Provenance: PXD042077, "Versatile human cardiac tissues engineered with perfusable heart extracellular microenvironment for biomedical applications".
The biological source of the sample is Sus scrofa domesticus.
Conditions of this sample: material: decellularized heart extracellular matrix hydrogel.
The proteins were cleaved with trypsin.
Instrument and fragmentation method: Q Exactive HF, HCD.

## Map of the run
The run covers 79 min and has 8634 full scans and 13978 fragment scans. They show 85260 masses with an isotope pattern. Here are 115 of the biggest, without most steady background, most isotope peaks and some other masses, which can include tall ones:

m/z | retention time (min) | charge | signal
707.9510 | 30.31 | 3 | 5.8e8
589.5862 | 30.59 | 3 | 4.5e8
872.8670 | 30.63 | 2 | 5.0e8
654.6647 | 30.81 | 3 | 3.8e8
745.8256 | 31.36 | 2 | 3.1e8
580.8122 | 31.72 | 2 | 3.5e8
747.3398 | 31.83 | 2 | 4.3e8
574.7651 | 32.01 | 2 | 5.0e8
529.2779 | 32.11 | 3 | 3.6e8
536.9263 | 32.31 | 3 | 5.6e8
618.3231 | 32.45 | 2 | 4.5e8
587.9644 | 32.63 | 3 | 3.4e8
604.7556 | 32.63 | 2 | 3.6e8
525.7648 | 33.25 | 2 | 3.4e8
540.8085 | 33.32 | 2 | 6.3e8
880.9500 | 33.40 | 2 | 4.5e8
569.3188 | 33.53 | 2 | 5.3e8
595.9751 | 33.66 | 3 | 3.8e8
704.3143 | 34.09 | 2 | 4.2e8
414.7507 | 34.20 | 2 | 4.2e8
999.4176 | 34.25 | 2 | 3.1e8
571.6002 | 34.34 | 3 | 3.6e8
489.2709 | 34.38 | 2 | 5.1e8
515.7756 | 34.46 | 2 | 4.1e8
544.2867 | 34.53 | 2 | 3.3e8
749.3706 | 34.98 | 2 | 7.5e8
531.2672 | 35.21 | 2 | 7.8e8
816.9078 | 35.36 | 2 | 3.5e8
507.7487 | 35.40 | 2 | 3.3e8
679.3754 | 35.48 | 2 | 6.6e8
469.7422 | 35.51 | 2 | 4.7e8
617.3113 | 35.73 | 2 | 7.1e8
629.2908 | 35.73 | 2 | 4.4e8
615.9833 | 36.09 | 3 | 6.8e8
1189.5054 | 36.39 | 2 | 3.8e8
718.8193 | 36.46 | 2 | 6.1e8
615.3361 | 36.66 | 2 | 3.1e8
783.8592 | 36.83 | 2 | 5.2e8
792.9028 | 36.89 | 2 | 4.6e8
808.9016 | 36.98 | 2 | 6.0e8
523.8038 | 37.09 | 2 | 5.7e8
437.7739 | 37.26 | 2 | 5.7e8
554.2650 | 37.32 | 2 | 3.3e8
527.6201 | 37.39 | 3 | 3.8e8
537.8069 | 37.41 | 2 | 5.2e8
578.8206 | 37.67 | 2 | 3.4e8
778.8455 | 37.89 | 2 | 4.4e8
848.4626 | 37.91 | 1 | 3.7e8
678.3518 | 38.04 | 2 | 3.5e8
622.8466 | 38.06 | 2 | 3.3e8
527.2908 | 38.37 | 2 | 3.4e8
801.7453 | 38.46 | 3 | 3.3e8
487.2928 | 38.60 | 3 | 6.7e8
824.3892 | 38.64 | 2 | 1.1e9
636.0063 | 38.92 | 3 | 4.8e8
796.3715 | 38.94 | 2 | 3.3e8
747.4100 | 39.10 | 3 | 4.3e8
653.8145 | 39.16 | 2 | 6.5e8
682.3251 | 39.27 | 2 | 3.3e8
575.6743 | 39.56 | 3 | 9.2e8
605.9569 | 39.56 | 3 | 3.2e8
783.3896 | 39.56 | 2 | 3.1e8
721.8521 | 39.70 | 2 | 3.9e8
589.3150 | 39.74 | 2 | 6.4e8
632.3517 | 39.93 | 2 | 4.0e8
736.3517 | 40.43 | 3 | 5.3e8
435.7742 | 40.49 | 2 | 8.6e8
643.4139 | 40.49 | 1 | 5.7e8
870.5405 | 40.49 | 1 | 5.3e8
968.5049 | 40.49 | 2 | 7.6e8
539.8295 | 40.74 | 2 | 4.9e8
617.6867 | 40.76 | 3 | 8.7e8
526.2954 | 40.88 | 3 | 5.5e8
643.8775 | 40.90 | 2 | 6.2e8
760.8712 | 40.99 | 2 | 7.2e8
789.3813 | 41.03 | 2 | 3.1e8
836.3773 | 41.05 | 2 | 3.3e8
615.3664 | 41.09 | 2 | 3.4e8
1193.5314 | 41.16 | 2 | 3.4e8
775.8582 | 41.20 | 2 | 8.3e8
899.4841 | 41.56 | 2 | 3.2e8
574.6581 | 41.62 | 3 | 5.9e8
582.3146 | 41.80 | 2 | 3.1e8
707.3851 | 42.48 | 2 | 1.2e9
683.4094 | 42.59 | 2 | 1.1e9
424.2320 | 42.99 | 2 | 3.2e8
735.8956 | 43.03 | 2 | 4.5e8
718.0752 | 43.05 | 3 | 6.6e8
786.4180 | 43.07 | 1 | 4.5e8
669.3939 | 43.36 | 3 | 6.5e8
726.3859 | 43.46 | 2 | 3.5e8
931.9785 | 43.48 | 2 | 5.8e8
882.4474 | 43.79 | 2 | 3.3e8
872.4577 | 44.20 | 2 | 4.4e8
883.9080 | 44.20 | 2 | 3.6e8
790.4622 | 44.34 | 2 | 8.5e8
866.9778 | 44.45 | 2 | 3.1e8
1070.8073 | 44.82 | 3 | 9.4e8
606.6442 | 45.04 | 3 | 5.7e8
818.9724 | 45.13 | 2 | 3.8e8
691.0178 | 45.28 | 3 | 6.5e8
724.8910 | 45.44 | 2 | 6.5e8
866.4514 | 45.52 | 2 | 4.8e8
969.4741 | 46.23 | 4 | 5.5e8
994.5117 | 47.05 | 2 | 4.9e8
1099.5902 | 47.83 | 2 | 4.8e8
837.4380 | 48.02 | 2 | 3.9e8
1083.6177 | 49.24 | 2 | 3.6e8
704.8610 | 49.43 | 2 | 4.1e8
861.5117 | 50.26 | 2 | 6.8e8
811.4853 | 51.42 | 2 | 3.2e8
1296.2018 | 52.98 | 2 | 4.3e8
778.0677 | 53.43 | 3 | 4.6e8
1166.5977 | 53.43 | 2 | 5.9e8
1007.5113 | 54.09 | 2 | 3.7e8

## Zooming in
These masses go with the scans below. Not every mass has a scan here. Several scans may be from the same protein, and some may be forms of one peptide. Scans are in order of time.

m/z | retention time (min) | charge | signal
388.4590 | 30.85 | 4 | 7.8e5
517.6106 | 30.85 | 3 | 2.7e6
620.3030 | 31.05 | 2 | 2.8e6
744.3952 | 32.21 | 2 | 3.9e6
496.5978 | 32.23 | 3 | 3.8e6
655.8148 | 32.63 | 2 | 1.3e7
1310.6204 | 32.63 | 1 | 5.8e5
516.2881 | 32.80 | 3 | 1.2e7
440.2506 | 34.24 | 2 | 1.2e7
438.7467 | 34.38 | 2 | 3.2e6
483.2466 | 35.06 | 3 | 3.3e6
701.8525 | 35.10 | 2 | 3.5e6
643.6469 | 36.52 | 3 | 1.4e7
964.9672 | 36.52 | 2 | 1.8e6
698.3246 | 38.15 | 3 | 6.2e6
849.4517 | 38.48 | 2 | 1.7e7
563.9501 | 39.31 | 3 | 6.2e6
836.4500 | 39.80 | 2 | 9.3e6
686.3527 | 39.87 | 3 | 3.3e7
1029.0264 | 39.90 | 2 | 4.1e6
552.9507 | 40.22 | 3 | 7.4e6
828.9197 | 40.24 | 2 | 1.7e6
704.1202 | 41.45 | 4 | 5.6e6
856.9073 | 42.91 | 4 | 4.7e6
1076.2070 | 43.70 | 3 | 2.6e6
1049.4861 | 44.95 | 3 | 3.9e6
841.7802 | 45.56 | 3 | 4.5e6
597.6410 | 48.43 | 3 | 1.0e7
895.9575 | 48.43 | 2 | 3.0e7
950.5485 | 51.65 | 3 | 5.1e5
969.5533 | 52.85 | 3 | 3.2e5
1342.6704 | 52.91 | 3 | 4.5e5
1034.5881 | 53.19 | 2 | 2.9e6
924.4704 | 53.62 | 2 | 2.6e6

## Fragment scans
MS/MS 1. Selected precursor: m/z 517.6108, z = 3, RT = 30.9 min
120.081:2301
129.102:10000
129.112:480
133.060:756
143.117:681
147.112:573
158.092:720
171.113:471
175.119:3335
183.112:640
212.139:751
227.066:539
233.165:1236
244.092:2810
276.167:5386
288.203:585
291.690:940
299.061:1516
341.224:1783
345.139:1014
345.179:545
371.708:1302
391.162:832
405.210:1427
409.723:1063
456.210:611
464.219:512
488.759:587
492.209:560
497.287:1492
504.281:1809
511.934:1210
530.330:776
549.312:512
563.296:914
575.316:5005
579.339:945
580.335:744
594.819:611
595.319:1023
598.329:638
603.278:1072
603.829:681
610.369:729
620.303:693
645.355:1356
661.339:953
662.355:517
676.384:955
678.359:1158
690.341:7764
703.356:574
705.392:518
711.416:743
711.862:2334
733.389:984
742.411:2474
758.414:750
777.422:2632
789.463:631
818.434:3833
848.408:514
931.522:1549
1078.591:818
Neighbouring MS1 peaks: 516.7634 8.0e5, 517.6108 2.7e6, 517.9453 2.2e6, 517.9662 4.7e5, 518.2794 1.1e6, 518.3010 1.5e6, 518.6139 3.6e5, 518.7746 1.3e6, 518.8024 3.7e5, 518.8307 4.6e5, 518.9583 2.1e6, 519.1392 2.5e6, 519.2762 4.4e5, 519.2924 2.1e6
ID: KTDQFLKDAVETR
Est. probability: 0.99
From: Ubiquinone biosynthesis protein (A0A8D1WYD6)
Fragment assignments: imm(F) at 120.081, imm(R) at 129.112, internal AV-CO at 143.117, y1-NH3 at 158.092, internal AV at 171.113, y1 at 175.119, b2-H2O at 212.139, internal DQ at 244.092, y2 at 276.167, internal TDQ at 345.139, b3 at 345.179, internal DQF at 391.162, y3 at 405.210, y7++ at 409.723, b4-NH3 at 456.210, b8++ at 488.759, internal TDQF at 492.209, y4 at 504.281, parent-NH3+++ at 511.934, y5 at 575.316, y10-H2O++ at 594.819, y10-NH3++ at 595.319, b5-NH3 at 603.278, y10++ at 603.829, b5 at 620.303, y11++ at 661.339, y6 at 690.341, y12-NH3++ at 703.356, a6 at 705.392, y12++ at 711.862, b6 at 733.389, y7 at 818.434, y8 at 931.522, y9 at 1078.591

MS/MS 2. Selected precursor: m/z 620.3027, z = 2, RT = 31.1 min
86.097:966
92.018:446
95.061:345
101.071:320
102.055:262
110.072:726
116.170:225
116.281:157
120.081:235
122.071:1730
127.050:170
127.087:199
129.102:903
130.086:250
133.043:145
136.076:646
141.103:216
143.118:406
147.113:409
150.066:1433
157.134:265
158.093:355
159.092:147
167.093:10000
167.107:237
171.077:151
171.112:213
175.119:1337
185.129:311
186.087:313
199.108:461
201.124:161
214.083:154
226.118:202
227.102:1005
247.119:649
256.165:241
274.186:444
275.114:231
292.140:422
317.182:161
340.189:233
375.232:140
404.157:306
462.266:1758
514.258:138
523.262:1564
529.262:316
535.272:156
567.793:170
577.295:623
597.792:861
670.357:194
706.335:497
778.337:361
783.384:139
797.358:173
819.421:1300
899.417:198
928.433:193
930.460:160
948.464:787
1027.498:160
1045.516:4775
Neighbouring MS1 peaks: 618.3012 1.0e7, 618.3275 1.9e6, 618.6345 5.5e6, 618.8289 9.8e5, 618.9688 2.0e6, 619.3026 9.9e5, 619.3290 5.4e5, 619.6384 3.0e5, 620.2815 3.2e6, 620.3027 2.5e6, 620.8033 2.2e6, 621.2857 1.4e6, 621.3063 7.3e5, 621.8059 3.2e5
ID: (cam)-HPELEDSSLR
Est. probability: 0.65
Runners-up: H(cam)PELEDSSLR (prob. 0.25)
The site of the modification is ambiguous.
From: Plectin (A0A480MMV1)
Fragment assignments under the best match: imm(L/I) at 86.097, imm(E) at 102.055, imm(H) at 110.072, y1-NH3 at 158.093, a1 at 167.093, y1 at 175.119, internal PE-CO at 199.108, internal SL at 201.124, internal PE at 227.102, b2 at 292.140, internal PEL at 340.189, y3 at 375.232, y4 at 462.266, y9-H2O++ at 514.258, y9++ at 523.262, y5 at 577.295, y6 at 706.335, b6 at 778.337, y7 at 819.421, y8-H2O at 930.460, y8 at 948.464, y9-H2O at 1027.498, y9 at 1045.516

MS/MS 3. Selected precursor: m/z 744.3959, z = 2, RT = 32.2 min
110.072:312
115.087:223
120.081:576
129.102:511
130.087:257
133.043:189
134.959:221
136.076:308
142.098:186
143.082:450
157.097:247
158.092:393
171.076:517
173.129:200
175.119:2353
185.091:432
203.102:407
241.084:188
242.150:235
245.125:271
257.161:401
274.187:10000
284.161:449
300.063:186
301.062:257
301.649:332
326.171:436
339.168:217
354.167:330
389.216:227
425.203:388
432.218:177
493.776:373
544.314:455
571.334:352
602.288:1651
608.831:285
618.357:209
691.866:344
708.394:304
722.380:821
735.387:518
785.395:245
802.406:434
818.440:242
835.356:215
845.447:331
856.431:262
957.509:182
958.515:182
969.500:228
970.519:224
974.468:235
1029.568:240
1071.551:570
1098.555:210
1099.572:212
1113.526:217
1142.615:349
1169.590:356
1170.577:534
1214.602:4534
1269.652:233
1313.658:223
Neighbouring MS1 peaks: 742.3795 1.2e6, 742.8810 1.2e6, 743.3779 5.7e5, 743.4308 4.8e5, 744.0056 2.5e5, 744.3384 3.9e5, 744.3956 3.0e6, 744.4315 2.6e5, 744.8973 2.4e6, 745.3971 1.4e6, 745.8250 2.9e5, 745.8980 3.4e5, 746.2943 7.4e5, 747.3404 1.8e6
ID: TTVAELAQREDVR
Est. probability: 0.99
From: Plectin (A0A480MMV1)
Fragment assignments: y1-NH3 at 158.092, y1 at 175.119, b2-H2O at 185.091, b2 at 203.102, y2-NH3 at 257.161, y2 at 274.187, b3-H2O at 284.161, y3 at 389.216, y8++ at 493.776, parent-H2O++ at 735.387, y6-NH3 at 785.395, y6 at 802.406, y7-NH3 at 856.431, y8-NH3 at 969.500, b9 at 970.519, y9-NH3 at 1098.555, b10 at 1099.572, y10-NH3 at 1169.590, b11 at 1214.602, b12 at 1313.658

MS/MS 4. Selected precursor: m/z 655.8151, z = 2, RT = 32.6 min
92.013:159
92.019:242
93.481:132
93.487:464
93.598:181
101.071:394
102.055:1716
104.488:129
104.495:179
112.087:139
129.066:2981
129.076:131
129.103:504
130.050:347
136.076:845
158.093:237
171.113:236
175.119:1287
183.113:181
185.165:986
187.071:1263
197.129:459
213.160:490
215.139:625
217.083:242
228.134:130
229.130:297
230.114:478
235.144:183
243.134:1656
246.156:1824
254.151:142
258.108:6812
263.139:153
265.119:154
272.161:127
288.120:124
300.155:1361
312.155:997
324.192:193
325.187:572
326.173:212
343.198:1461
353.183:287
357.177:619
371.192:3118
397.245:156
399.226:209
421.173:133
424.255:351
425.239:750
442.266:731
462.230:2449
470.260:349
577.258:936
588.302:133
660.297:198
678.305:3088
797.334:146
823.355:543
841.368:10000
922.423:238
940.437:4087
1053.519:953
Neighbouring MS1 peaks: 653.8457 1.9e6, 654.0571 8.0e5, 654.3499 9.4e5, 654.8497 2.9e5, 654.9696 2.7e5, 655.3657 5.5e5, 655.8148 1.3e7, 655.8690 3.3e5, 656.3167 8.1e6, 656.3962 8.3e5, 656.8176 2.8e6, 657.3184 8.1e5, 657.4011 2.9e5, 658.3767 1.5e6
ID: AGELVYTDSEAR
Est. probability: 0.99
From: Plectin (A0A480MMV1)
Fragment assignments: a2 at 101.071, imm(E) at 102.055, imm(R-NH3) at 112.087, b2 at 129.066, imm(Y) at 136.076, y1-NH3 at 158.093, y1 at 175.119, internal LV-CO at 185.165, internal GE at 187.071, internal LV at 213.160, internal EL-CO at 215.139, internal TD at 217.083, y2-NH3 at 229.130, a3 at 230.114, internal VY-CO at 235.144, internal EL at 243.134, y2 at 246.156, b3 at 258.108, internal VY at 263.139, internal YT at 265.119, internal SEA at 288.120, internal GEL at 300.155, a4 at 343.198, b4-H2O at 353.183, b4 at 371.192, internal GELV at 399.226, a5 at 442.266, y4 at 462.230, b5 at 470.260, y5 at 577.258, y6-H2O at 660.297, y6 at 678.305, y7-H2O at 823.355, y7 at 841.368, y8-H2O at 922.423, y8 at 940.437, y9 at 1053.519

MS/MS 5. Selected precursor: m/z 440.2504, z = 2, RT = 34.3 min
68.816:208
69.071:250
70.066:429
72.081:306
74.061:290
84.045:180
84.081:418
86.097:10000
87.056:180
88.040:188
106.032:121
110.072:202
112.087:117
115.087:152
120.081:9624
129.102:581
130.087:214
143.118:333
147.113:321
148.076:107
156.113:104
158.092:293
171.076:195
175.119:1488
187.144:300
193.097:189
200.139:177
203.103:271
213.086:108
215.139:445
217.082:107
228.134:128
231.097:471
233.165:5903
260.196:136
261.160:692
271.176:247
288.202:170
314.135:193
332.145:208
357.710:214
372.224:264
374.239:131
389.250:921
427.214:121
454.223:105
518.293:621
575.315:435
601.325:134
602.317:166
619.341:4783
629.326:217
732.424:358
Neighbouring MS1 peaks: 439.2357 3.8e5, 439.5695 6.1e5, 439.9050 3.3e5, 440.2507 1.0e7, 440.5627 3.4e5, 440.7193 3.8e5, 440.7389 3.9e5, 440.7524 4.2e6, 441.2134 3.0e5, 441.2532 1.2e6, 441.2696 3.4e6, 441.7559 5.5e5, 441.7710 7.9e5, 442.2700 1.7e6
ID: FITETLR
Est. probability: 0.99
From: Plectin (A0A480MMV1)
Fragment assignments: imm(T) at 74.061, imm(E-H2O) at 84.045, imm(L/I) at 86.097, imm(R-NH3) at 112.087, imm(F) at 120.081, y1-NH3 at 158.092, y1 at 175.119, internal IT-CO at 187.144, internal TE-CO at 203.103, internal TE-H2O at 213.086, internal IT at 215.139, internal TE at 231.097, a2 at 233.165, b2 at 261.160, y2-NH3 at 271.176, y2 at 288.202, internal TET-H2O at 314.135, internal TET at 332.145, y6-H2O++ at 357.710, y3-NH3 at 372.224, y3 at 389.250, y4 at 518.293, y5-H2O at 601.325, y5-NH3 at 602.317, y5 at 619.341, y6 at 732.424

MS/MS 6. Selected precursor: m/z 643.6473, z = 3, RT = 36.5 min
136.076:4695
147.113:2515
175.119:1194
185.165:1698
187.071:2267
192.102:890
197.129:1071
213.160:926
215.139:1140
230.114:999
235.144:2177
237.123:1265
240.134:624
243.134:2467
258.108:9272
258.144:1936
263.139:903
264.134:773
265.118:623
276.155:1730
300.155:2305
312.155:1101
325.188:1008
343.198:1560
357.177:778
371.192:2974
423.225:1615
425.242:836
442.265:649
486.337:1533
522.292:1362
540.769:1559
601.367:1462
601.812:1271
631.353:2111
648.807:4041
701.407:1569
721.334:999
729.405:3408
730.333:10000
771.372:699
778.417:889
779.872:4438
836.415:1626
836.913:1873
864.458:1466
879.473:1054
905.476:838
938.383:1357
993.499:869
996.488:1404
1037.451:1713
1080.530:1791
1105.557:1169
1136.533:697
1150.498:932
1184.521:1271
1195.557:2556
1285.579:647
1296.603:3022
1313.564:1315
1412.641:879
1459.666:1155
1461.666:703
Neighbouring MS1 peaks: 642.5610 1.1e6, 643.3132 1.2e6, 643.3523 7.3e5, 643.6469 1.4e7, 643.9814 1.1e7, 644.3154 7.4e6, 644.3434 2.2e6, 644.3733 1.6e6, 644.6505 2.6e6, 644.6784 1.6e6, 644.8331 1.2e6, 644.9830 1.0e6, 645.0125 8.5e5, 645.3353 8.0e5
Compared with scan 4, the neutral mass is about 618.30 Da heavier. Recurring here: scan 4's b3 and b4. Moved by the same mass: scan 4's y2 to 864.458 (y7 here), y4 to 1080.530 (y9 here), y5 to 1195.557 (y10 here), y6 to 1296.603 (y11 here), y7 to 1459.666 (y12 here).
ID: AGELVYTDSEARDVFEK
Est. probability: 0.99
From: Plectin (A0A480MMV1)
Fragment assignments: imm(Y) at 136.076, y1 at 147.113, internal LV-CO at 185.165, internal GE at 187.071, internal LV at 213.160, internal EL-CO at 215.139, a3 at 230.114, internal VY-CO at 235.144, internal YT-CO at 237.123, internal EL at 243.134, b3 at 258.108, y2-H2O at 258.144, internal VY at 263.139, internal YT at 265.118, y2 at 276.155, internal GEL at 300.155, a4 at 343.198, b4 at 371.192, y3 at 423.225, y4 at 522.292, y9++ at 540.769, y11++ at 648.807, y12-H2O++ at 721.334, y12++ at 730.333, y13++ at 779.872, y14++ at 836.415, y14++ isotope at 836.913, y7 at 864.458, y8 at 993.499, y9 at 1080.530, y10 at 1195.557, y11 at 1296.603, y12 at 1459.666

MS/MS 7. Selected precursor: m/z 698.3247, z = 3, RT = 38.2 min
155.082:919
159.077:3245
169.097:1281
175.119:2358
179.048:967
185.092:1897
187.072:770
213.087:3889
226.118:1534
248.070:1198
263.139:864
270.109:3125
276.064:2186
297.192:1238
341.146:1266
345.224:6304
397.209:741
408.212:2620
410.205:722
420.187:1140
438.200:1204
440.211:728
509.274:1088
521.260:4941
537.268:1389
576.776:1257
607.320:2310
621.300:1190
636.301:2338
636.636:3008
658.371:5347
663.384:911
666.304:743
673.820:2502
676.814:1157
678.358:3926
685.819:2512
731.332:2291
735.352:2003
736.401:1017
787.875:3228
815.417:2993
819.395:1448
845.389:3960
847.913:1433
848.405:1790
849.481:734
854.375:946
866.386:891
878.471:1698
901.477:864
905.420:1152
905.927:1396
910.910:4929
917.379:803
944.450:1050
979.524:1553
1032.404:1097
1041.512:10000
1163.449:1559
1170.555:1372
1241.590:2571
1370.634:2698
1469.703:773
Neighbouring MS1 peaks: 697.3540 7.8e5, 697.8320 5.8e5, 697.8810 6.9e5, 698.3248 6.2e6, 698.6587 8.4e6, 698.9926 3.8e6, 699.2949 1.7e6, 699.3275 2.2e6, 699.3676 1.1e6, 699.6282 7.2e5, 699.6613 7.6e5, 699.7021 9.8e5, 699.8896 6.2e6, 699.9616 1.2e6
ID: DAPDGPAVEAEPEHAFDGLR
Est. probability: 0.99
From: Plectin (A0A480MMV1)
Fragment assignments: internal GP at 155.082, a2 at 159.077, internal AP at 169.097, y1 at 175.119, internal PD-CO at 185.092, b2 at 187.072, internal PD at 213.087, internal GPA at 226.118, internal PDG at 270.109, internal APDG at 341.146, y3 at 345.224, internal PAVE at 397.209, y7++ at 408.212, internal PDGPA at 438.200, y9++ at 521.260, internal PDGPAV at 537.268, y10-H2O++ at 576.776, y5 at 607.320, y11++ at 621.300, y18+++ at 636.301, y18+++ isotope at 636.636, y12-H2O++ at 676.814, y6 at 678.358, y12++ at 685.819, y13++ at 735.352, y7 at 815.417, y15++ at 819.395, y16++ at 847.913, y17++ at 905.420, y17++ isotope at 905.927, y9 at 1041.512, y10 at 1170.555, y11 at 1241.590, y12 at 1370.634, y13 at 1469.703

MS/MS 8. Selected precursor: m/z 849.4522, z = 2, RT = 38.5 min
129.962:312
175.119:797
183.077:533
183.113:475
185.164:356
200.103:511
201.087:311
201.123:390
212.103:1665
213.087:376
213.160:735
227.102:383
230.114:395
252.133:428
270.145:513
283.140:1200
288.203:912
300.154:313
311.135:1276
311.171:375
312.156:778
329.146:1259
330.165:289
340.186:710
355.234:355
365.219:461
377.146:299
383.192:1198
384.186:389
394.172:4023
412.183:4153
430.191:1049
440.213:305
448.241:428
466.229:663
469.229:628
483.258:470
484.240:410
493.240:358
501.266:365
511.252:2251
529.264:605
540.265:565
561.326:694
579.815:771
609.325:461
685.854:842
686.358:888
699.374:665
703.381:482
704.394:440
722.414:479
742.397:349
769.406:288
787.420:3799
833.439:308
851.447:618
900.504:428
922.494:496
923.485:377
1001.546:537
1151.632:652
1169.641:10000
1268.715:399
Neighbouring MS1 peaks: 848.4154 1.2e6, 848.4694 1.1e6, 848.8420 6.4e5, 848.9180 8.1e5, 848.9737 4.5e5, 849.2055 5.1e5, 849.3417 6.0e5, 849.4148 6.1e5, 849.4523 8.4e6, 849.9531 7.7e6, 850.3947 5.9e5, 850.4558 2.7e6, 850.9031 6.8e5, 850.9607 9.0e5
ID: EAQTVPATLPELEATK
Est. probability: 0.99
From: Plectin (A0A480MMV1)
Fragment assignments: b2-H2O at 183.077, internal TV-H2O at 183.113, internal AQ at 200.103, b2 at 201.087, internal TV at 201.123, internal QT-H2O at 212.103, internal PE at 227.102, internal QT at 230.114, internal PAT-H2O at 252.133, internal PAT at 270.145, b3-H2O at 311.135, b3 at 329.146, internal LPE at 340.186, b4-H2O at 412.183, b4 at 430.191, y4 at 448.241, internal PELE at 469.229, a5 at 501.266, b5-H2O at 511.252, b5 at 529.264, internal PELEA at 540.265, y5 at 561.326, internal PATLPE at 609.325, y7-H2O at 769.406, y7 at 787.420, y8 at 900.504, y9 at 1001.546, y11-H2O at 1151.632, y11 at 1169.641, y12 at 1268.715

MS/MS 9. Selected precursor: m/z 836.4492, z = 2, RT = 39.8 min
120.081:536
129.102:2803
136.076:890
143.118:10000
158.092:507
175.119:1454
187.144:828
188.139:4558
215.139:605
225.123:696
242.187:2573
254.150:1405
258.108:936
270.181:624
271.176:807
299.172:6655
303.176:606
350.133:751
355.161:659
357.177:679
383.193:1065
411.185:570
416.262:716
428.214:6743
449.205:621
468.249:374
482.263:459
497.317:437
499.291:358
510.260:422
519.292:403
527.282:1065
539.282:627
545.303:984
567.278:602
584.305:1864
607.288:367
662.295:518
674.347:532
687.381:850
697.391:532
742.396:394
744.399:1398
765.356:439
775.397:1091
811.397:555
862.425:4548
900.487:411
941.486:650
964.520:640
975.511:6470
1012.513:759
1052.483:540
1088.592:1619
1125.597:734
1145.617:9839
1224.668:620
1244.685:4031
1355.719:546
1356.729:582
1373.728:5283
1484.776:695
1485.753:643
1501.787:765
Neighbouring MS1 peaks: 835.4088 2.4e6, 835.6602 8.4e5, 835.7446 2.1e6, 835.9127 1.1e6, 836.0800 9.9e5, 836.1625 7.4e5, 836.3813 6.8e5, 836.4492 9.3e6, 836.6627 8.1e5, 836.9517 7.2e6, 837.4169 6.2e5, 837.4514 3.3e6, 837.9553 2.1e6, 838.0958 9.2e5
ID: (cam)-LQEVGILSTEELQR
Est. probability: 0.80
From: Plectin (A0A480MMV1), if the peptide is right
Fragment assignments: a1 at 143.118, y1-NH3 at 158.092, y1 at 175.119, internal QE at 258.108, internal VGI at 270.181, a2 at 271.176, b2 at 299.172, y2 at 303.176, internal QEV at 357.177, b3-NH3 at 411.185, y3 at 416.262, b3 at 428.214, a4 at 499.291, b4-NH3 at 510.260, b4 at 527.282, y4 at 545.303, b5-NH3 at 567.278, b5 at 584.305, y5 at 674.347, b6 at 697.391, y13-H2O++ at 742.396, y6 at 775.397, y7 at 862.425, y8 at 975.511, y9 at 1088.592, y10 at 1145.617, y11 at 1244.685, y12-H2O at 1355.719, y12-H2O isotope at 1356.729, y12 at 1373.728, y13 at 1501.787

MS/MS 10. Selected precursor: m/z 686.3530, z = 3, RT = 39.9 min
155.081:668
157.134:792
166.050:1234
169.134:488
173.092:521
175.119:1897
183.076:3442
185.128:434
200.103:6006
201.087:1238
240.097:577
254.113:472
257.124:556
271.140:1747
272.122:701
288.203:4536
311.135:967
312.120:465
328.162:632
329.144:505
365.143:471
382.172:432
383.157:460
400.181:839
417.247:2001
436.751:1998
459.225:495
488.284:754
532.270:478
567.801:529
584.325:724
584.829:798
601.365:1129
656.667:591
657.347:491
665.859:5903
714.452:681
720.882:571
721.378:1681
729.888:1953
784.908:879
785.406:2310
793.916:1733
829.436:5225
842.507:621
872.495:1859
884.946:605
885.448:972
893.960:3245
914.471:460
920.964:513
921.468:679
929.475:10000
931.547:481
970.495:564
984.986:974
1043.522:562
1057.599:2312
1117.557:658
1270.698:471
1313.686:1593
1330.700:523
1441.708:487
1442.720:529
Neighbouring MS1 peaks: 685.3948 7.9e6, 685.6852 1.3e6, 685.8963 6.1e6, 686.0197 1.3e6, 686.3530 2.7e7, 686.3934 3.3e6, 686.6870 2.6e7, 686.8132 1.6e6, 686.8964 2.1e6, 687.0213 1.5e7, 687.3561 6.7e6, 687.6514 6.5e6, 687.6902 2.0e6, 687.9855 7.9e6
ID: AQAEAQQPVFDALRDELR
Est. probability: 0.99
From: Plectin (A0A480MMV1)
Fragment assignments: internal AL-CO at 157.134, internal AE-CO at 173.092, y1 at 175.119, b2-NH3 at 183.076, internal AL at 185.128, b2 at 200.103, internal AE at 201.087, b3-NH3 at 254.113, internal QQ at 257.124, b3 at 271.140, internal AEA at 272.122, y2 at 288.203, internal QAE-H2O at 311.135, internal AQQ at 328.162, internal QAE at 329.144, b4-H2O at 382.172, b4-NH3 at 383.157, b4 at 400.181, y3 at 417.247, y7++ at 436.751, internal PVFD at 459.225, y4 at 532.270, y9++ at 567.801, y11-NH3++ at 657.347, y11++ at 665.859, y12-H2O++ at 720.882, y12-NH3++ at 721.378, y12++ at 729.888, y13-H2O++ at 784.908, y13-NH3++ at 785.406, y13++ at 793.916, y14++ at 829.436, y7 at 872.495, y15-H2O++ at 884.946, y15-NH3++ at 885.448, y15++ at 893.960, y16-NH3++ at 920.964, y16-NH3++ isotope at 921.468, y16++ at 929.475, y8-NH3 at 970.495, y17-NH3++ at 984.986, y9-NH3 at 1117.557, y11-NH3 at 1313.686, y11 at 1330.700

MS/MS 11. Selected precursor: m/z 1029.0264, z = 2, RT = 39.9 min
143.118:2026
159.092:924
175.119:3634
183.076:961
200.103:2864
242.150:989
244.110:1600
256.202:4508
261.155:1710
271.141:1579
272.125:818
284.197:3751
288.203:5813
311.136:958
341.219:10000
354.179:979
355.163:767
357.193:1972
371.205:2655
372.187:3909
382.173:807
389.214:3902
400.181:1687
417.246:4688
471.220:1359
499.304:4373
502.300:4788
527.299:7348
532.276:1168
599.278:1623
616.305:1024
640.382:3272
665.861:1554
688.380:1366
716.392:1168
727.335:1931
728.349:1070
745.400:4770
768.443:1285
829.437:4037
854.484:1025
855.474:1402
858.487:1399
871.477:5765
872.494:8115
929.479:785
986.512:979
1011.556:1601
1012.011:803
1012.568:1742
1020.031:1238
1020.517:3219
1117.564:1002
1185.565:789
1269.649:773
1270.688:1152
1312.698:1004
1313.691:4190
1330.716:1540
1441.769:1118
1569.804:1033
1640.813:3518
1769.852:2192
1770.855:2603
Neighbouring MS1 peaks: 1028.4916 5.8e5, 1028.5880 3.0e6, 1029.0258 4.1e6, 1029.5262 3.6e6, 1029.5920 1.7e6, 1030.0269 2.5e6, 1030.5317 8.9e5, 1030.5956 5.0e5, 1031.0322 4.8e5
The same neutral mass as scan 10, in a different charge state and at about the same time. Shared peaks include scan 10's y2, y3, y4, y7, y11, y11++, y14++ and y16++.
ID: AQAEAQQPVFDALRDELR
Est. probability: 0.99
From: Plectin (A0A480MMV1)
Fragment assignments: y1 at 175.119, b2-NH3 at 183.076, b2 at 200.103, b3 at 271.141, internal AEA at 272.125, y2 at 288.203, internal QQP at 354.179, a4 at 372.187, b4-H2O at 382.173, b4 at 400.181, y3 at 417.246, b5 at 471.220, y4 at 532.276, b6 at 599.278, y11++ at 665.861, y5 at 688.380, b7 at 727.335, y14++ at 829.437, y7-H2O at 854.484, y7-NH3 at 855.474, y7 at 872.494, y16++ at 929.479, parent-H2O++ at 1020.031, parent-NH3++ at 1020.517, y9-NH3 at 1117.564, b11 at 1185.565, y11-H2O at 1312.698, y11-NH3 at 1313.691, y11 at 1330.716, y13-NH3 at 1569.804, b15 at 1640.813, b16 at 1769.852, b16 isotope at 1770.855

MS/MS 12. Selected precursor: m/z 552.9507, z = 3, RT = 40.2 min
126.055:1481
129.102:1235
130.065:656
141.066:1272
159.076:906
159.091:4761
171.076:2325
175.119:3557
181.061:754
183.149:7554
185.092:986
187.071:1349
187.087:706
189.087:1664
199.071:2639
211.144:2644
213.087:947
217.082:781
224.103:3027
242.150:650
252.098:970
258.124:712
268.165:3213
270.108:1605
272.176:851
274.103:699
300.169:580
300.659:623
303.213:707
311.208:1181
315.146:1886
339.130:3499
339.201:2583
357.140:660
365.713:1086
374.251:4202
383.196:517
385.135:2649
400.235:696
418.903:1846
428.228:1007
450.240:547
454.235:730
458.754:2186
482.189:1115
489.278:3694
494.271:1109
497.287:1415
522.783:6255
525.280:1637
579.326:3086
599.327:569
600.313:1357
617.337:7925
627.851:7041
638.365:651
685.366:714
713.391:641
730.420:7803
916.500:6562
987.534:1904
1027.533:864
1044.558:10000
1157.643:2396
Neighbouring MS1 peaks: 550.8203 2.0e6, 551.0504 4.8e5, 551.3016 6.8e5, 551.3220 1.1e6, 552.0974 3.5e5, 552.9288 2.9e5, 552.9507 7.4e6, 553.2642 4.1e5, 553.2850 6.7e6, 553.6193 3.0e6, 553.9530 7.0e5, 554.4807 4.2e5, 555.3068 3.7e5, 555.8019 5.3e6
ID: ESADPLGAWLQDAKR
Est. probability: 0.99
From: Plectin (A0A480MMV1)
Fragment assignments: internal SA-H2O at 141.066, internal SA at 159.076, imm(W) at 159.091, y1 at 175.119, internal PL-CO at 183.149, internal DP-CO at 185.092, internal AD at 187.071, a2 at 189.087, b2-H2O at 199.071, internal PL at 211.144, internal DP at 213.087, b2 at 217.082, internal LQ at 242.150, internal AW at 258.124, internal PLG at 268.165, b3-H2O at 270.108, internal SAD at 274.103, y5-H2O++ at 300.169, y5-NH3++ at 300.659, y2 at 303.213, internal GAW at 315.146, internal PLGA at 339.201, y6++ at 365.713, y3 at 374.251, b4-H2O at 385.135, internal WLQ at 428.228, y7-NH3++ at 450.240, y7++ at 458.754, b5-H2O at 482.189, y4 at 489.278, y8++ at 494.271, y9++ at 522.783, internal PLGAW at 525.280, y10++ at 579.326, y5-H2O at 599.327, y5-NH3 at 600.313, y5 at 617.337, y11++ at 627.851, internal PLGAWL at 638.365, y12++ at 685.366, y6-NH3 at 713.391, y6 at 730.420, y7 at 916.500, y8 at 987.534, y9-NH3 at 1027.533, y9 at 1044.558, y10 at 1157.643

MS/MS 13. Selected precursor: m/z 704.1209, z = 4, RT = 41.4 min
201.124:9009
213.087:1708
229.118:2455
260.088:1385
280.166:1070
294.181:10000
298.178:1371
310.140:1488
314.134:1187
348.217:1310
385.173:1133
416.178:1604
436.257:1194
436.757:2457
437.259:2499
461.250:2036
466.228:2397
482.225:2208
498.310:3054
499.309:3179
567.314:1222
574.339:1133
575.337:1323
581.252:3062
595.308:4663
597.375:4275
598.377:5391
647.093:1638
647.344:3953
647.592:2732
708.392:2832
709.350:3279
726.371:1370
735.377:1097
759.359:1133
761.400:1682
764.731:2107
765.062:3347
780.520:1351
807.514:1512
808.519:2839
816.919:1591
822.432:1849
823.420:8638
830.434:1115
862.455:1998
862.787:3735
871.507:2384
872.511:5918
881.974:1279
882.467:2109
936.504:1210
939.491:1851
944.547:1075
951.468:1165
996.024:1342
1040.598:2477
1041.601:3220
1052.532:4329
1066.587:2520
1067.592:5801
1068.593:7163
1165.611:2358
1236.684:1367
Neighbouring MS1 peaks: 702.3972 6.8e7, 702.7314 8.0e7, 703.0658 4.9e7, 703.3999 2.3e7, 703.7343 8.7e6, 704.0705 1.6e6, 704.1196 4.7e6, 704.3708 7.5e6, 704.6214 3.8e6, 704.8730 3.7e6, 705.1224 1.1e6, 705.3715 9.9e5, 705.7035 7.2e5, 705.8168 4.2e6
ID: DLPPDTALLDLQNNKITEIKDGDFK
Est. probability: 0.99
From: Decorin (DCN, Q9XSD9)
Fragment assignments: a2 at 201.124, b2 at 229.118, y2 at 294.181, a3 at 298.178, internal PPD at 310.140, internal PDT at 314.134, internal PDTA at 385.173, internal KDGD at 416.178, y4 at 466.228, internal PPDTA at 482.225, y5 at 581.252, internal PPDTAL at 595.308, y23++++ at 647.093, y23++++ isotope at 647.344, y23++++ 2nd isotope at 647.592, y6 at 709.350, y13++ at 761.400, y14-NH3++ at 816.919, y7 at 822.432, b8 at 823.420, y23+++ at 862.455, y23+++ isotope at 862.787, y15++ at 881.974, b9 at 936.504, y16++ at 939.491, y8 at 951.468, y17++ at 996.024, y9 at 1052.532, y10 at 1165.611

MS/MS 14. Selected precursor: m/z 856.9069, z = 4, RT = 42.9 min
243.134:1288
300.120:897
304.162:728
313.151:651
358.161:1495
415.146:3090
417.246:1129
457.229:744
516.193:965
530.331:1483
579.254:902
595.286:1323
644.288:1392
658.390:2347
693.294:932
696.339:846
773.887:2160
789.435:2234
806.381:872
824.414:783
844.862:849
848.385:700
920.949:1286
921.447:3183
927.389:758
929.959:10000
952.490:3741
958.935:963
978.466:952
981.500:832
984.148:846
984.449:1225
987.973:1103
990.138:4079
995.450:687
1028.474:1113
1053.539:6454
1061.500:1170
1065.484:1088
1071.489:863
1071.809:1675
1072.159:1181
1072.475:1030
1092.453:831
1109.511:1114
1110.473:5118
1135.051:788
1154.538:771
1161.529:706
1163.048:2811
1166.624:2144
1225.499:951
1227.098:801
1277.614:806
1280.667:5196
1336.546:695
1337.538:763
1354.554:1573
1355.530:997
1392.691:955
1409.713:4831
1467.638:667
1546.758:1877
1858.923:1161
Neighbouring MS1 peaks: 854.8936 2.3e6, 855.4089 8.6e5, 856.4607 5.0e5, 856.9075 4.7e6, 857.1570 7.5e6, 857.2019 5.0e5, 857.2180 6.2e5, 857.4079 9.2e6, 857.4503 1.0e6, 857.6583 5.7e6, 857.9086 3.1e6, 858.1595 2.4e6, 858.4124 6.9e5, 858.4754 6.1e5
ID: VLEDPSDDTKGFFDPNTHENLTYMQLLER
Est. probability: 0.99
From: Plectin (A0A480MMV1)
Fragment assignments: internal LE at 243.134, internal DPS at 300.120, y2 at 304.162, internal PNT at 313.151, internal LED at 358.161, internal DPSD at 415.146, y3 at 417.246, b4 at 457.229, internal PSDDT at 516.193, y4 at 530.331, internal PNTHE at 579.254, b12-NH3++ at 644.288, y5 at 658.390, internal PNTHEN at 693.294, y12++ at 773.887, y6 at 789.435, y13++ at 824.414, y15-H2O++ at 920.949, y15-NH3++ at 921.447, y15++ at 929.959, y7 at 952.490, y16-H2O++ at 978.466, y25+++ at 990.138, y26+++ at 1028.474, y8 at 1053.539, y27+++ at 1071.489, y19-NH3++ at 1154.538, y19++ at 1163.048, y9 at 1166.624, y20++ at 1227.098, y21++ at 1277.614, y10 at 1280.667, y11-NH3 at 1392.691, y11 at 1409.713, y12 at 1546.758, y15 at 1858.923

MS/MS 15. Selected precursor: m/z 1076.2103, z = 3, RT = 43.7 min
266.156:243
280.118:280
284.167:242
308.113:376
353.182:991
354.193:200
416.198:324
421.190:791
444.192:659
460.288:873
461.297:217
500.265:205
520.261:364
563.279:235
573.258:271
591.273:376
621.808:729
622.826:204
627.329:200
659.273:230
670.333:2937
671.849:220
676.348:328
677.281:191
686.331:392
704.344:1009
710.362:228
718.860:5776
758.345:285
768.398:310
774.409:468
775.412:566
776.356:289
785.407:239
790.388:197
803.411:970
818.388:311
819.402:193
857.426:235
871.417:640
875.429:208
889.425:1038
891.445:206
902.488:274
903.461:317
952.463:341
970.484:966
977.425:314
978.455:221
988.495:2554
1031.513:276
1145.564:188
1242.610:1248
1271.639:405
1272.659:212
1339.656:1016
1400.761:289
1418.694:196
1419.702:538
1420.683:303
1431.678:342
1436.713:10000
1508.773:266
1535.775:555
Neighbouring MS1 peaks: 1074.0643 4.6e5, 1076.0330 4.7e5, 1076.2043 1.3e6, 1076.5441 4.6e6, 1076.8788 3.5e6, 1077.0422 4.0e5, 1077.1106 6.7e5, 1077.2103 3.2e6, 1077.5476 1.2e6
ID: VLSSSGSEAAVPSVC(cam)FLVPPPNQEAQDAITR
Est. probability: 0.99
From: Plectin (A0A480MMV1)
Fragment assignments: internal C(cam)FL at 421.190, internal PSVC(cam) at 444.192, y4 at 460.288, internal VC(cam)FL at 520.261, y11++ at 621.808, y12++ at 670.333, internal PSVC(cam)FL at 704.344, y13++ at 718.860, y14++ at 768.398, y7 at 774.409, b9 at 818.388, b10-H2O at 871.417, b10 at 889.425, y8 at 903.461, b11-H2O at 970.484, b11 at 988.495, y9 at 1031.513, y10 at 1145.564, y11 at 1242.610, b14 at 1271.639, y12 at 1339.656, y13-H2O at 1418.694, b15 at 1431.678, y13 at 1436.713, y14 at 1535.775

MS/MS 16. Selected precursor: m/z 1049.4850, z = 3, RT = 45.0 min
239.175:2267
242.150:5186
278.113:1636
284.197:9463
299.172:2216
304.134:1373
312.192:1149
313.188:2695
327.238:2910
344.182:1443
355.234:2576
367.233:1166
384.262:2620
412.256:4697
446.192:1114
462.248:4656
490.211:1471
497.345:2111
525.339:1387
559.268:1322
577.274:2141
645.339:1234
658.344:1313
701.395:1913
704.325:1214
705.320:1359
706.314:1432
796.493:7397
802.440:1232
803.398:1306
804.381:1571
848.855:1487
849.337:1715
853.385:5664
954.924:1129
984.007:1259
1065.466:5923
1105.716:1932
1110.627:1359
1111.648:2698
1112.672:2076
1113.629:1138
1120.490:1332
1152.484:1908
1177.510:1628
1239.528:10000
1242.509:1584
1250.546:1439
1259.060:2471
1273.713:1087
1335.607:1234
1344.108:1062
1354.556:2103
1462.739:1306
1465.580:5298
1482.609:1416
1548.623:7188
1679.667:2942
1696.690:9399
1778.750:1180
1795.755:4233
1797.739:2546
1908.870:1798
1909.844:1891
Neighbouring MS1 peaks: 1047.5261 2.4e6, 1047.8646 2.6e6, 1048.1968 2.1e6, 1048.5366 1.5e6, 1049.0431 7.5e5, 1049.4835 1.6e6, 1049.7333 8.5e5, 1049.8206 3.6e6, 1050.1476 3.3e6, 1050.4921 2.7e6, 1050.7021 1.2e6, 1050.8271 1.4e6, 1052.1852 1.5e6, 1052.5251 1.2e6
ID: unidentified

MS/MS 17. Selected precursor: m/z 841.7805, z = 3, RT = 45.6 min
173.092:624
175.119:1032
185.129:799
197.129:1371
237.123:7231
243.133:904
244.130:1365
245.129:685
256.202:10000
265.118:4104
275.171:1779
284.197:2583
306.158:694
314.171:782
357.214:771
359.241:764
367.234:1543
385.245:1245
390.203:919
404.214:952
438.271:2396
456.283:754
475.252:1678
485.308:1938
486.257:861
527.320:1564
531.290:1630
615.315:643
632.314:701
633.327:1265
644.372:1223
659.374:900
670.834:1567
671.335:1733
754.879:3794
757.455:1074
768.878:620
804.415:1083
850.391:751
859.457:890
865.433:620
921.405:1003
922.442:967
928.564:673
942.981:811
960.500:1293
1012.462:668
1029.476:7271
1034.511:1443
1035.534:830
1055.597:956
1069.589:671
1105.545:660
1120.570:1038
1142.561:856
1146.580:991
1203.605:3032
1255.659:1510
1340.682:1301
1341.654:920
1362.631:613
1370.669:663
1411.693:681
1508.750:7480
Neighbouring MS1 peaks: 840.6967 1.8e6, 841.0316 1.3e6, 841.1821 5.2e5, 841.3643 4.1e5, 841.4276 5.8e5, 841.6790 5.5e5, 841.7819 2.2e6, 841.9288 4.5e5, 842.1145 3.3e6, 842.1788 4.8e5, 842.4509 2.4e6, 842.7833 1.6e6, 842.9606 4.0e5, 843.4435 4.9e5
ID: (cam)-ILTAALEFVPAHGWTAEAIAEGAK
Est. probability: 0.70
From: Ubiquinone biosynthesis protein (A0A8D1WYD6), if the peptide is right
Fragment assignments: internal TA at 173.092, internal AL at 185.129, internal VP at 197.129, internal LE at 243.133, internal TAA at 244.130, a2 at 256.202, y3 at 275.171, b2 at 284.197, internal PAH at 306.158, internal ALE at 314.171, internal LTAA at 357.214, b3-H2O at 367.234, b3 at 385.245, internal LEF at 390.203, y4 at 404.214, b4-H2O at 438.271, b4 at 456.283, y5 at 475.252, b5 at 527.320, y7 at 659.374, y13++ at 670.834, y13++ isotope at 671.335, y15++ at 754.879, y16++ at 804.415, y9 at 859.457, y10 at 960.500, y22++ at 1120.570, y11 at 1146.580, y12 at 1203.605, y14 at 1411.693, y15 at 1508.750

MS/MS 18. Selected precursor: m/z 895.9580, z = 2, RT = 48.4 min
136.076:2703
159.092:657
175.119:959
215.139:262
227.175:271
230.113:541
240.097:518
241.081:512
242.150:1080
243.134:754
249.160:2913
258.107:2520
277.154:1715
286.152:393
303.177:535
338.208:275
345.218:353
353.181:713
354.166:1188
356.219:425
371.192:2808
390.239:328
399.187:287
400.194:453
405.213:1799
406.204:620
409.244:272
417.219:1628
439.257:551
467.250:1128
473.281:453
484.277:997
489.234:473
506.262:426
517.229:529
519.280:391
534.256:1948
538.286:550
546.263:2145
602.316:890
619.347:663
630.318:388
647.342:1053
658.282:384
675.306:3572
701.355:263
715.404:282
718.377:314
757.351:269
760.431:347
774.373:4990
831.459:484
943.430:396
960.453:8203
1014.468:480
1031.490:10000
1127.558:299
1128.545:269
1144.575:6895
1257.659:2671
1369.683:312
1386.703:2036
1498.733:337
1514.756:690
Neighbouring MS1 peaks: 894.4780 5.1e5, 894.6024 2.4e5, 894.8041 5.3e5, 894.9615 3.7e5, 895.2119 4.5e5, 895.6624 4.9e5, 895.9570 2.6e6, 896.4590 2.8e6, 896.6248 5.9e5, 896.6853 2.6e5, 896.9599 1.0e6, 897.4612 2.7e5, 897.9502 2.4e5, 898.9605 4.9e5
ID: YLQELLAWVEENQR
Est. probability: 0.99
From: Plectin (A0A480MMV1)
Fragment assignments: imm(Y) at 136.076, imm(W) at 159.092, y1 at 175.119, internal EL-CO at 215.139, internal LL at 227.175, internal QE-CO at 230.113, internal QE-H2O at 240.097, internal LQ at 242.150, internal EL at 243.134, a2 at 249.160, internal QE at 258.107, b2 at 277.154, y2-NH3 at 286.152, y2 at 303.177, internal ELL-H2O at 338.208, internal LQE-H2O at 353.181, internal ELL at 356.219, internal LQE at 371.192, y3-NH3 at 400.194, b3 at 405.213, y3 at 417.219, internal LQEL at 484.277, a4 at 506.262, b4-NH3 at 517.229, b4 at 534.256, y4 at 546.263, a5 at 619.347, b5-NH3 at 630.318, b5 at 647.342, y5-NH3 at 658.282, y5 at 675.306, y6-NH3 at 757.351, b6 at 760.431, y6 at 774.373, b7 at 831.459, y7-NH3 at 943.430, y7 at 960.453, y8-NH3 at 1014.468, y8 at 1031.490, y9-NH3 at 1127.558, y9 at 1144.575, y10 at 1257.659, y11-NH3 at 1369.683, y11 at 1386.703, y12 at 1514.756

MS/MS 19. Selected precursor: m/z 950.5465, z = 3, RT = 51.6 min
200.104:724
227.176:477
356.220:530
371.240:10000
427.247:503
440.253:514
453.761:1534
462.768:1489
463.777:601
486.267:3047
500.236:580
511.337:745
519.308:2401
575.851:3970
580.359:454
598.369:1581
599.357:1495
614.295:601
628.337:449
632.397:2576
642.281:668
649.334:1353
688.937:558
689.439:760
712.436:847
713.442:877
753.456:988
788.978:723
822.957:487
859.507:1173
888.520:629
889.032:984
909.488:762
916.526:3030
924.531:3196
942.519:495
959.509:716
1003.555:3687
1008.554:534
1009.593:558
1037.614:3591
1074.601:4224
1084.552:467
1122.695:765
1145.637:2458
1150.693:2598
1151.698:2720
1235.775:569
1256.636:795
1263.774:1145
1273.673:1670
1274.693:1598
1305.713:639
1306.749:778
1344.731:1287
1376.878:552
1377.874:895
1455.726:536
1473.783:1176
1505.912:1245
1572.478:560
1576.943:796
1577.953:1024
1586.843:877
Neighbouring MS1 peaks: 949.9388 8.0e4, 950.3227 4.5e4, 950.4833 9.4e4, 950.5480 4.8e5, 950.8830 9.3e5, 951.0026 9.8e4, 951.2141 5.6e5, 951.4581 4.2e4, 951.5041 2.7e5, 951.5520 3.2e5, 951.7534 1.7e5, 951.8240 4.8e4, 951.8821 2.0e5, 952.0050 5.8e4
ID: RQLLSPGTALILLEAQAASGFLLDPVR
Est. probability: 0.99
From: Plectin (A0A480MMV1)
Fragment assignments: internal AQ at 200.104, internal LL at 227.176, internal LLE at 356.220, y3 at 371.240, b8++ at 427.247, internal PGTAL at 440.253, b9-H2O++ at 453.761, b9++ at 462.768, y4 at 486.267, b4 at 511.337, b10++ at 519.308, b11++ at 575.851, b5-H2O at 580.359, b5 at 598.369, y5 at 599.357, y12-H2O++ at 628.337, b12++ at 632.397, b13++ at 688.937, b13++ isotope at 689.439, y6 at 712.436, b14++ at 753.456, b15++ at 788.978, y7 at 859.507, b17++ at 888.520, y8 at 916.526, b9 at 924.531, y9 at 1003.555, b10 at 1037.614, y10 at 1074.601, a11 at 1122.695, y11 at 1145.637, b11 at 1150.693, b11 isotope at 1151.698, b12 at 1263.774, y12 at 1273.673, y13 at 1344.731, b13 at 1376.878, b13 isotope at 1377.874, y14 at 1473.783, b14 at 1505.912, b15 at 1576.943, b15 isotope at 1577.953, y15 at 1586.843

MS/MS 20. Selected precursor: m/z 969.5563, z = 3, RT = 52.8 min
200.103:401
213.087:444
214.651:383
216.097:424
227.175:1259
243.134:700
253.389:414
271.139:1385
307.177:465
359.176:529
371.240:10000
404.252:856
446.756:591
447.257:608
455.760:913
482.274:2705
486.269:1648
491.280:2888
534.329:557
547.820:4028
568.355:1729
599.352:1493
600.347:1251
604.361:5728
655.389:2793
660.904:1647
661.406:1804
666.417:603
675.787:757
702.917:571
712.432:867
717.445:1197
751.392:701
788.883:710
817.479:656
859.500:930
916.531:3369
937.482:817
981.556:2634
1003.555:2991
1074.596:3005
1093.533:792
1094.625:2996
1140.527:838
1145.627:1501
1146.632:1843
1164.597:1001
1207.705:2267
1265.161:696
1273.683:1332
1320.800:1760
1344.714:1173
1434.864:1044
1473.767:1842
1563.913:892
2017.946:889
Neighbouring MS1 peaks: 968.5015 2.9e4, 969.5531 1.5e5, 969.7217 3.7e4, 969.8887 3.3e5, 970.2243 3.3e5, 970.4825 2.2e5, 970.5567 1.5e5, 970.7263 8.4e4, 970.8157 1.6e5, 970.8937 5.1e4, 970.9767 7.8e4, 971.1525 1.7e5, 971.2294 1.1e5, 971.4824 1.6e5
Relative to scan 19, the neutral mass is about 57.03 Da heavier. The peaks in common include scan 19's y7, y8, y9, y10, y11, y12, y13 and y14. Moved by the same mass, divided by the ion's charge: scan 19's b4 to 568.355, b5 to 655.389, b8++ to 455.760, b9 to 981.556, b9++ to 491.280.
ID: (cam)-RQLLSPGTALILLEAQAASGFLLDPVR
Est. probability: 0.70
From: Plectin (A0A480MMV1), if the peptide is right
Fragment assignments: internal AQ at 200.103, internal DP at 213.087, internal ASG at 216.097, internal LL at 227.175, internal LE at 243.134, internal AQA at 271.139, y3 at 371.240, b8-H2O++ at 446.756, b8-H2O++ isotope at 447.257, b8++ at 455.760, b9-H2O++ at 482.274, y4 at 486.269, b9++ at 491.280, b10++ at 547.820, b4 at 568.355, y5 at 599.352, b11++ at 604.361, b5 at 655.389, b12++ at 660.904, b12++ isotope at 661.406, y6 at 712.432, b13++ at 717.445, b15++ at 817.479, y7 at 859.500, y8 at 916.531, b9 at 981.556, y9 at 1003.555, y10 at 1074.596, b10 at 1094.625, y11 at 1145.627, y11 isotope at 1146.632, b11 at 1207.705, y12 at 1273.683, b12 at 1320.800, y13 at 1344.714, y14 at 1473.767

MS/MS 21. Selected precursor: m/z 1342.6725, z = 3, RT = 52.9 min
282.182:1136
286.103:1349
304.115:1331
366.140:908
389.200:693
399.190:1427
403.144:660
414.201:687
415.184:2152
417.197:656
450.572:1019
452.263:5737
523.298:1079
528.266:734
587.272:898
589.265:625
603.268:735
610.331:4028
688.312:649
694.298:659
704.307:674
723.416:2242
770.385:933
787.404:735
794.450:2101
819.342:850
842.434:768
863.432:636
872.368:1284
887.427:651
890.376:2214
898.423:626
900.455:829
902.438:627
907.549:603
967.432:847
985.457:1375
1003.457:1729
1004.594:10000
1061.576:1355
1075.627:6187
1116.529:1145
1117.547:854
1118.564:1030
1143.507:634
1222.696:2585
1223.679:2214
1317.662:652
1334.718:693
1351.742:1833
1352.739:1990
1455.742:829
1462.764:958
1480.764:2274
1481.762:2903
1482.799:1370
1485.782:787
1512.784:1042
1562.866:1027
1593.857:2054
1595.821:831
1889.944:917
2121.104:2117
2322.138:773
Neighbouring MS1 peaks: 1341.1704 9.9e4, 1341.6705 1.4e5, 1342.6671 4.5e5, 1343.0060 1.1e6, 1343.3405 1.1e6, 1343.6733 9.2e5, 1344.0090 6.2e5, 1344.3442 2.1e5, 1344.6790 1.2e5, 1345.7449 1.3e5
ID: TDSLTGEDALIDC(cam)SLLSNPTTDLLEEFAPIAISAPAHK
Est. probability: 0.99
From: AP2-associated protein kinase 1 (A0A8D0S723)
Fragment assignments: internal API at 282.182, b3-H2O at 286.103, b3 at 304.115, a4 at 389.200, b4-H2O at 399.190, internal TGED at 403.144, internal NPTT at 414.201, internal PTTD at 415.184, b4 at 417.197, y4 at 452.263, y5 at 523.298, internal PTTDL at 528.266, y6 at 610.331, b7 at 704.307, y7 at 723.416, y8 at 794.450, b8 at 819.342, b9-H2O at 872.368, b9 at 890.376, y9 at 907.549, b10-H2O at 985.457, b10 at 1003.457, y10 at 1004.594, y11 at 1075.627, b11 at 1116.529, y12 at 1222.696, y13-NH3 at 1334.718, y13 at 1351.742, y13 isotope at 1352.739, y27++ at 1455.742, y14-H2O at 1462.764, y14 at 1480.764, y14 isotope at 1481.762, y15 at 1593.857, y30-NH3++ at 1595.821, y20 at 2121.104

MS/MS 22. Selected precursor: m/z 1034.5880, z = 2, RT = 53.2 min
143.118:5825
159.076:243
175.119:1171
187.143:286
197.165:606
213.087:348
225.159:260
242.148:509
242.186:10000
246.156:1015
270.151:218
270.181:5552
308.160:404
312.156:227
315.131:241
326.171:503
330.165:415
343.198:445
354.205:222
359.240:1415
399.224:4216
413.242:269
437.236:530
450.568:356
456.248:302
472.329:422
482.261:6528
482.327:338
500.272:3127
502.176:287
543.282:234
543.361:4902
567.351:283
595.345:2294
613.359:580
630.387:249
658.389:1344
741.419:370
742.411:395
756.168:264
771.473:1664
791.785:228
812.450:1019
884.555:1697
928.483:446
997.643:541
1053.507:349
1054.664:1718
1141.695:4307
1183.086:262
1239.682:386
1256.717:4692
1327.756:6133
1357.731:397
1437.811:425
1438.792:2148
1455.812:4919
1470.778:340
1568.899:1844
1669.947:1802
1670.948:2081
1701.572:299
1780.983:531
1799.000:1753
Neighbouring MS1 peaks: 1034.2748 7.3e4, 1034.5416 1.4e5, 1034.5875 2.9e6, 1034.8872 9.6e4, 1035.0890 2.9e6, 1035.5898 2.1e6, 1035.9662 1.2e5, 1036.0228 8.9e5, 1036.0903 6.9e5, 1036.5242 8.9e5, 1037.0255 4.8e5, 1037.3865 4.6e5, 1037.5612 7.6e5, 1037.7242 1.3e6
ID: (cam)-LVETLQADSGLLLDALLAR
Est. probability: 0.70
From: Nucleolar protein 3 (A0A8D1D7A9), if the peptide is right
Fragment assignments: a1 at 143.118, y1 at 175.119, a2 at 242.186, y2 at 246.156, b2 at 270.181, internal VET-H2O at 312.156, internal QAD at 315.131, internal VET at 330.165, internal TLQ at 343.198, y3 at 359.240, b3 at 399.224, internal LLDA at 413.242, y4 at 472.329, b4-H2O at 482.261, b4 at 500.272, y5 at 543.361, b5-H2O at 595.345, b5 at 613.359, y6 at 658.389, b6 at 741.419, y7 at 771.473, b7 at 812.450, y8 at 884.555, y9 at 997.643, y10 at 1054.664, y11 at 1141.695, y12-NH3 at 1239.682, y12 at 1256.717, y13 at 1327.756, y14-H2O at 1437.811, y14-NH3 at 1438.792, y14 at 1455.812, y15 at 1568.899, y16 at 1669.947, y16 isotope at 1670.948, y17-H2O at 1780.983, y17 at 1799.000

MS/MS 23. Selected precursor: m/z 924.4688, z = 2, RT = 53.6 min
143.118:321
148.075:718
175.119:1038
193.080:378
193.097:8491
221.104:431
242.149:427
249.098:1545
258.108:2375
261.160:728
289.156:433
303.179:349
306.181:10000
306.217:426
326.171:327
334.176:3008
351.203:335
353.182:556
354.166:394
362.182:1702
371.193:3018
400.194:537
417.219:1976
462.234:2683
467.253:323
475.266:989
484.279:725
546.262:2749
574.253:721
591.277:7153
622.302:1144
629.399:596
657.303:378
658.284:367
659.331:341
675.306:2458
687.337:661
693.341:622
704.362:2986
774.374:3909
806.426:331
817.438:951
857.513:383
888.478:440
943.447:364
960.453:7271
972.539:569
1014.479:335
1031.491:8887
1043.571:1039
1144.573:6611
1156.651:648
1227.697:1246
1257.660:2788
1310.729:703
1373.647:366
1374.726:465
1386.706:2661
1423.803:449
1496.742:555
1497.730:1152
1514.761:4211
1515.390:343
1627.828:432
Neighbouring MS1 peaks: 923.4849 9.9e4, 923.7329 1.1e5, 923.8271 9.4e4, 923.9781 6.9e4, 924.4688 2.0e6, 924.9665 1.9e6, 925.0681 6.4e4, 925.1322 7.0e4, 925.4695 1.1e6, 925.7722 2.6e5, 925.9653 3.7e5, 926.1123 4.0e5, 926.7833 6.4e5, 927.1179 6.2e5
Against scan 18, this peptide measures about 57.02 Da heavier. The peaks in common include that scan's y5, y6, y7, y8, y9, y10, y11 and y12. Shifted by that mass: that scan's b2 to 334.176, b3 to 462.234, b4 to 591.277, b5 to 704.362, b6 to 817.438.
ID: (cam)-YLQELLAWVEENQR
Est. probability: 0.55
From: Plectin (A0A480MMV1), if the peptide is right
Fragment assignments: y1 at 175.119, a1 at 193.097, internal LQ at 242.149, internal QE at 258.108, y2 at 303.179, a2 at 306.181, b2 at 334.176, internal LQE-H2O at 353.182, internal LQE at 371.193, y3-NH3 at 400.194, y3 at 417.219, b3 at 462.234, internal LQEL at 484.279, y4 at 546.262, b4-NH3 at 574.253, b4 at 591.277, y5-NH3 at 658.284, y5 at 675.306, b5-NH3 at 687.337, b5 at 704.362, y6 at 774.374, b6 at 817.438, b7 at 888.478, y7 at 960.453, y8 at 1031.491, y9 at 1144.573, y10 at 1257.660, y11 at 1386.706, y12-H2O at 1496.742, y12-NH3 at 1497.730, y12 at 1514.761

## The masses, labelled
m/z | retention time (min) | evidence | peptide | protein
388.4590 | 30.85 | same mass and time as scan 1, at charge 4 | KTDQFLKDAVETR | Ubiquinone biosynthesis protein (A0A8D1WYD6)
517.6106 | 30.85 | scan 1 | KTDQFLKDAVETR | Ubiquinone biosynthesis protein (A0A8D1WYD6)
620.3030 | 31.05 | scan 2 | (cam)-HPELEDSSLR (site uncertain) | Plectin (A0A480MMV1)
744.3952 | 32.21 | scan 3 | TTVAELAQREDVR | Plectin (A0A480MMV1)
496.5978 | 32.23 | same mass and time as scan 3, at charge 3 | TTVAELAQREDVR | Plectin (A0A480MMV1)
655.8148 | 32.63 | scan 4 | AGELVYTDSEAR | Plectin (A0A480MMV1)
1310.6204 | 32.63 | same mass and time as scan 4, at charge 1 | AGELVYTDSEAR | Plectin (A0A480MMV1)
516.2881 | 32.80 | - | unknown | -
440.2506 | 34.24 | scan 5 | FITETLR | Plectin (A0A480MMV1)
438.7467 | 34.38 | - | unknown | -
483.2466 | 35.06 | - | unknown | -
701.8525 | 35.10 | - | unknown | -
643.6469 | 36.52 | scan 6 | AGELVYTDSEARDVFEK | Plectin (A0A480MMV1)
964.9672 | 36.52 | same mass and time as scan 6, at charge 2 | AGELVYTDSEARDVFEK | Plectin (A0A480MMV1)
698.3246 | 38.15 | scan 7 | DAPDGPAVEAEPEHAFDGLR | Plectin (A0A480MMV1)
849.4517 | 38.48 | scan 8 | EAQTVPATLPELEATK | Plectin (A0A480MMV1)
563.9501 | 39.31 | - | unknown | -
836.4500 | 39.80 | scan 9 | (cam)-LQEVGILSTEELQR (uncertain) | Plectin (A0A480MMV1), if the peptide is right
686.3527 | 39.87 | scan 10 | AQAEAQQPVFDALRDELR | Plectin (A0A480MMV1)
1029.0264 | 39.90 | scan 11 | AQAEAQQPVFDALRDELR | Plectin (A0A480MMV1)
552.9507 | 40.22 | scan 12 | ESADPLGAWLQDAKR | Plectin (A0A480MMV1)
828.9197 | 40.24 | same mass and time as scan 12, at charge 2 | ESADPLGAWLQDAKR | Plectin (A0A480MMV1)
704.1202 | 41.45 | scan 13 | DLPPDTALLDLQNNKITEIKDGDFK | DCN
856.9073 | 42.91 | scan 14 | VLEDPSDDTKGFFDPNTHENLTYMQLLER | Plectin (A0A480MMV1)
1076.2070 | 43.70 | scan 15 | VLSSSGSEAAVPSVC(cam)FLVPPPNQEAQDAITR | Plectin (A0A480MMV1)
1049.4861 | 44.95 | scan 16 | unknown | -
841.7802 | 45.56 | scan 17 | (cam)-ILTAALEFVPAHGWTAEAIAEGAK (uncertain) | Ubiquinone biosynthesis protein (A0A8D1WYD6), if the peptide is right
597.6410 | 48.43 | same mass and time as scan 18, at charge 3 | YLQELLAWVEENQR | Plectin (A0A480MMV1)
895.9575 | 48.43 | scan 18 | YLQELLAWVEENQR | Plectin (A0A480MMV1)
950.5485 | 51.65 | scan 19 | RQLLSPGTALILLEAQAASGFLLDPVR | Plectin (A0A480MMV1)
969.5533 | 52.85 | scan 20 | (cam)-RQLLSPGTALILLEAQAASGFLLDPVR (uncertain) | Plectin (A0A480MMV1), if the peptide is right
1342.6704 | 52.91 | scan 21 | TDSLTGEDALIDC(cam)SLLSNPTTDLLEEFAPIAISAPAHK | AP2-associated protein kinase 1 (A0A8D0S723)
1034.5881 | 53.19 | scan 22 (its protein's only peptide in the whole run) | (cam)-LVETLQADSGLLLDALLAR (uncertain) | Nucleolar protein 3 (A0A8D1D7A9), if the peptide is right (rests on one peptide)
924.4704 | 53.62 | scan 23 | (cam)-YLQELLAWVEENQR (uncertain) | Plectin (A0A480MMV1), if the peptide is right

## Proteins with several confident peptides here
- Scans 2, 3, 4, 5, 6, 7, 8, 10, 11, 12, 14, 15, 18 and 19: 13 peptides of Plectin (A0A480MMV1). These scans cover residues 525-548, 852-882, 1125-1140, 1148-1165, 1225-1239, 1347-1353, 2642-2661, 2688-2700, 2729-2755, 2853-2881 and 2902-2918 of its 4558 residues. Scans 9, 20 and 23 may belong here too.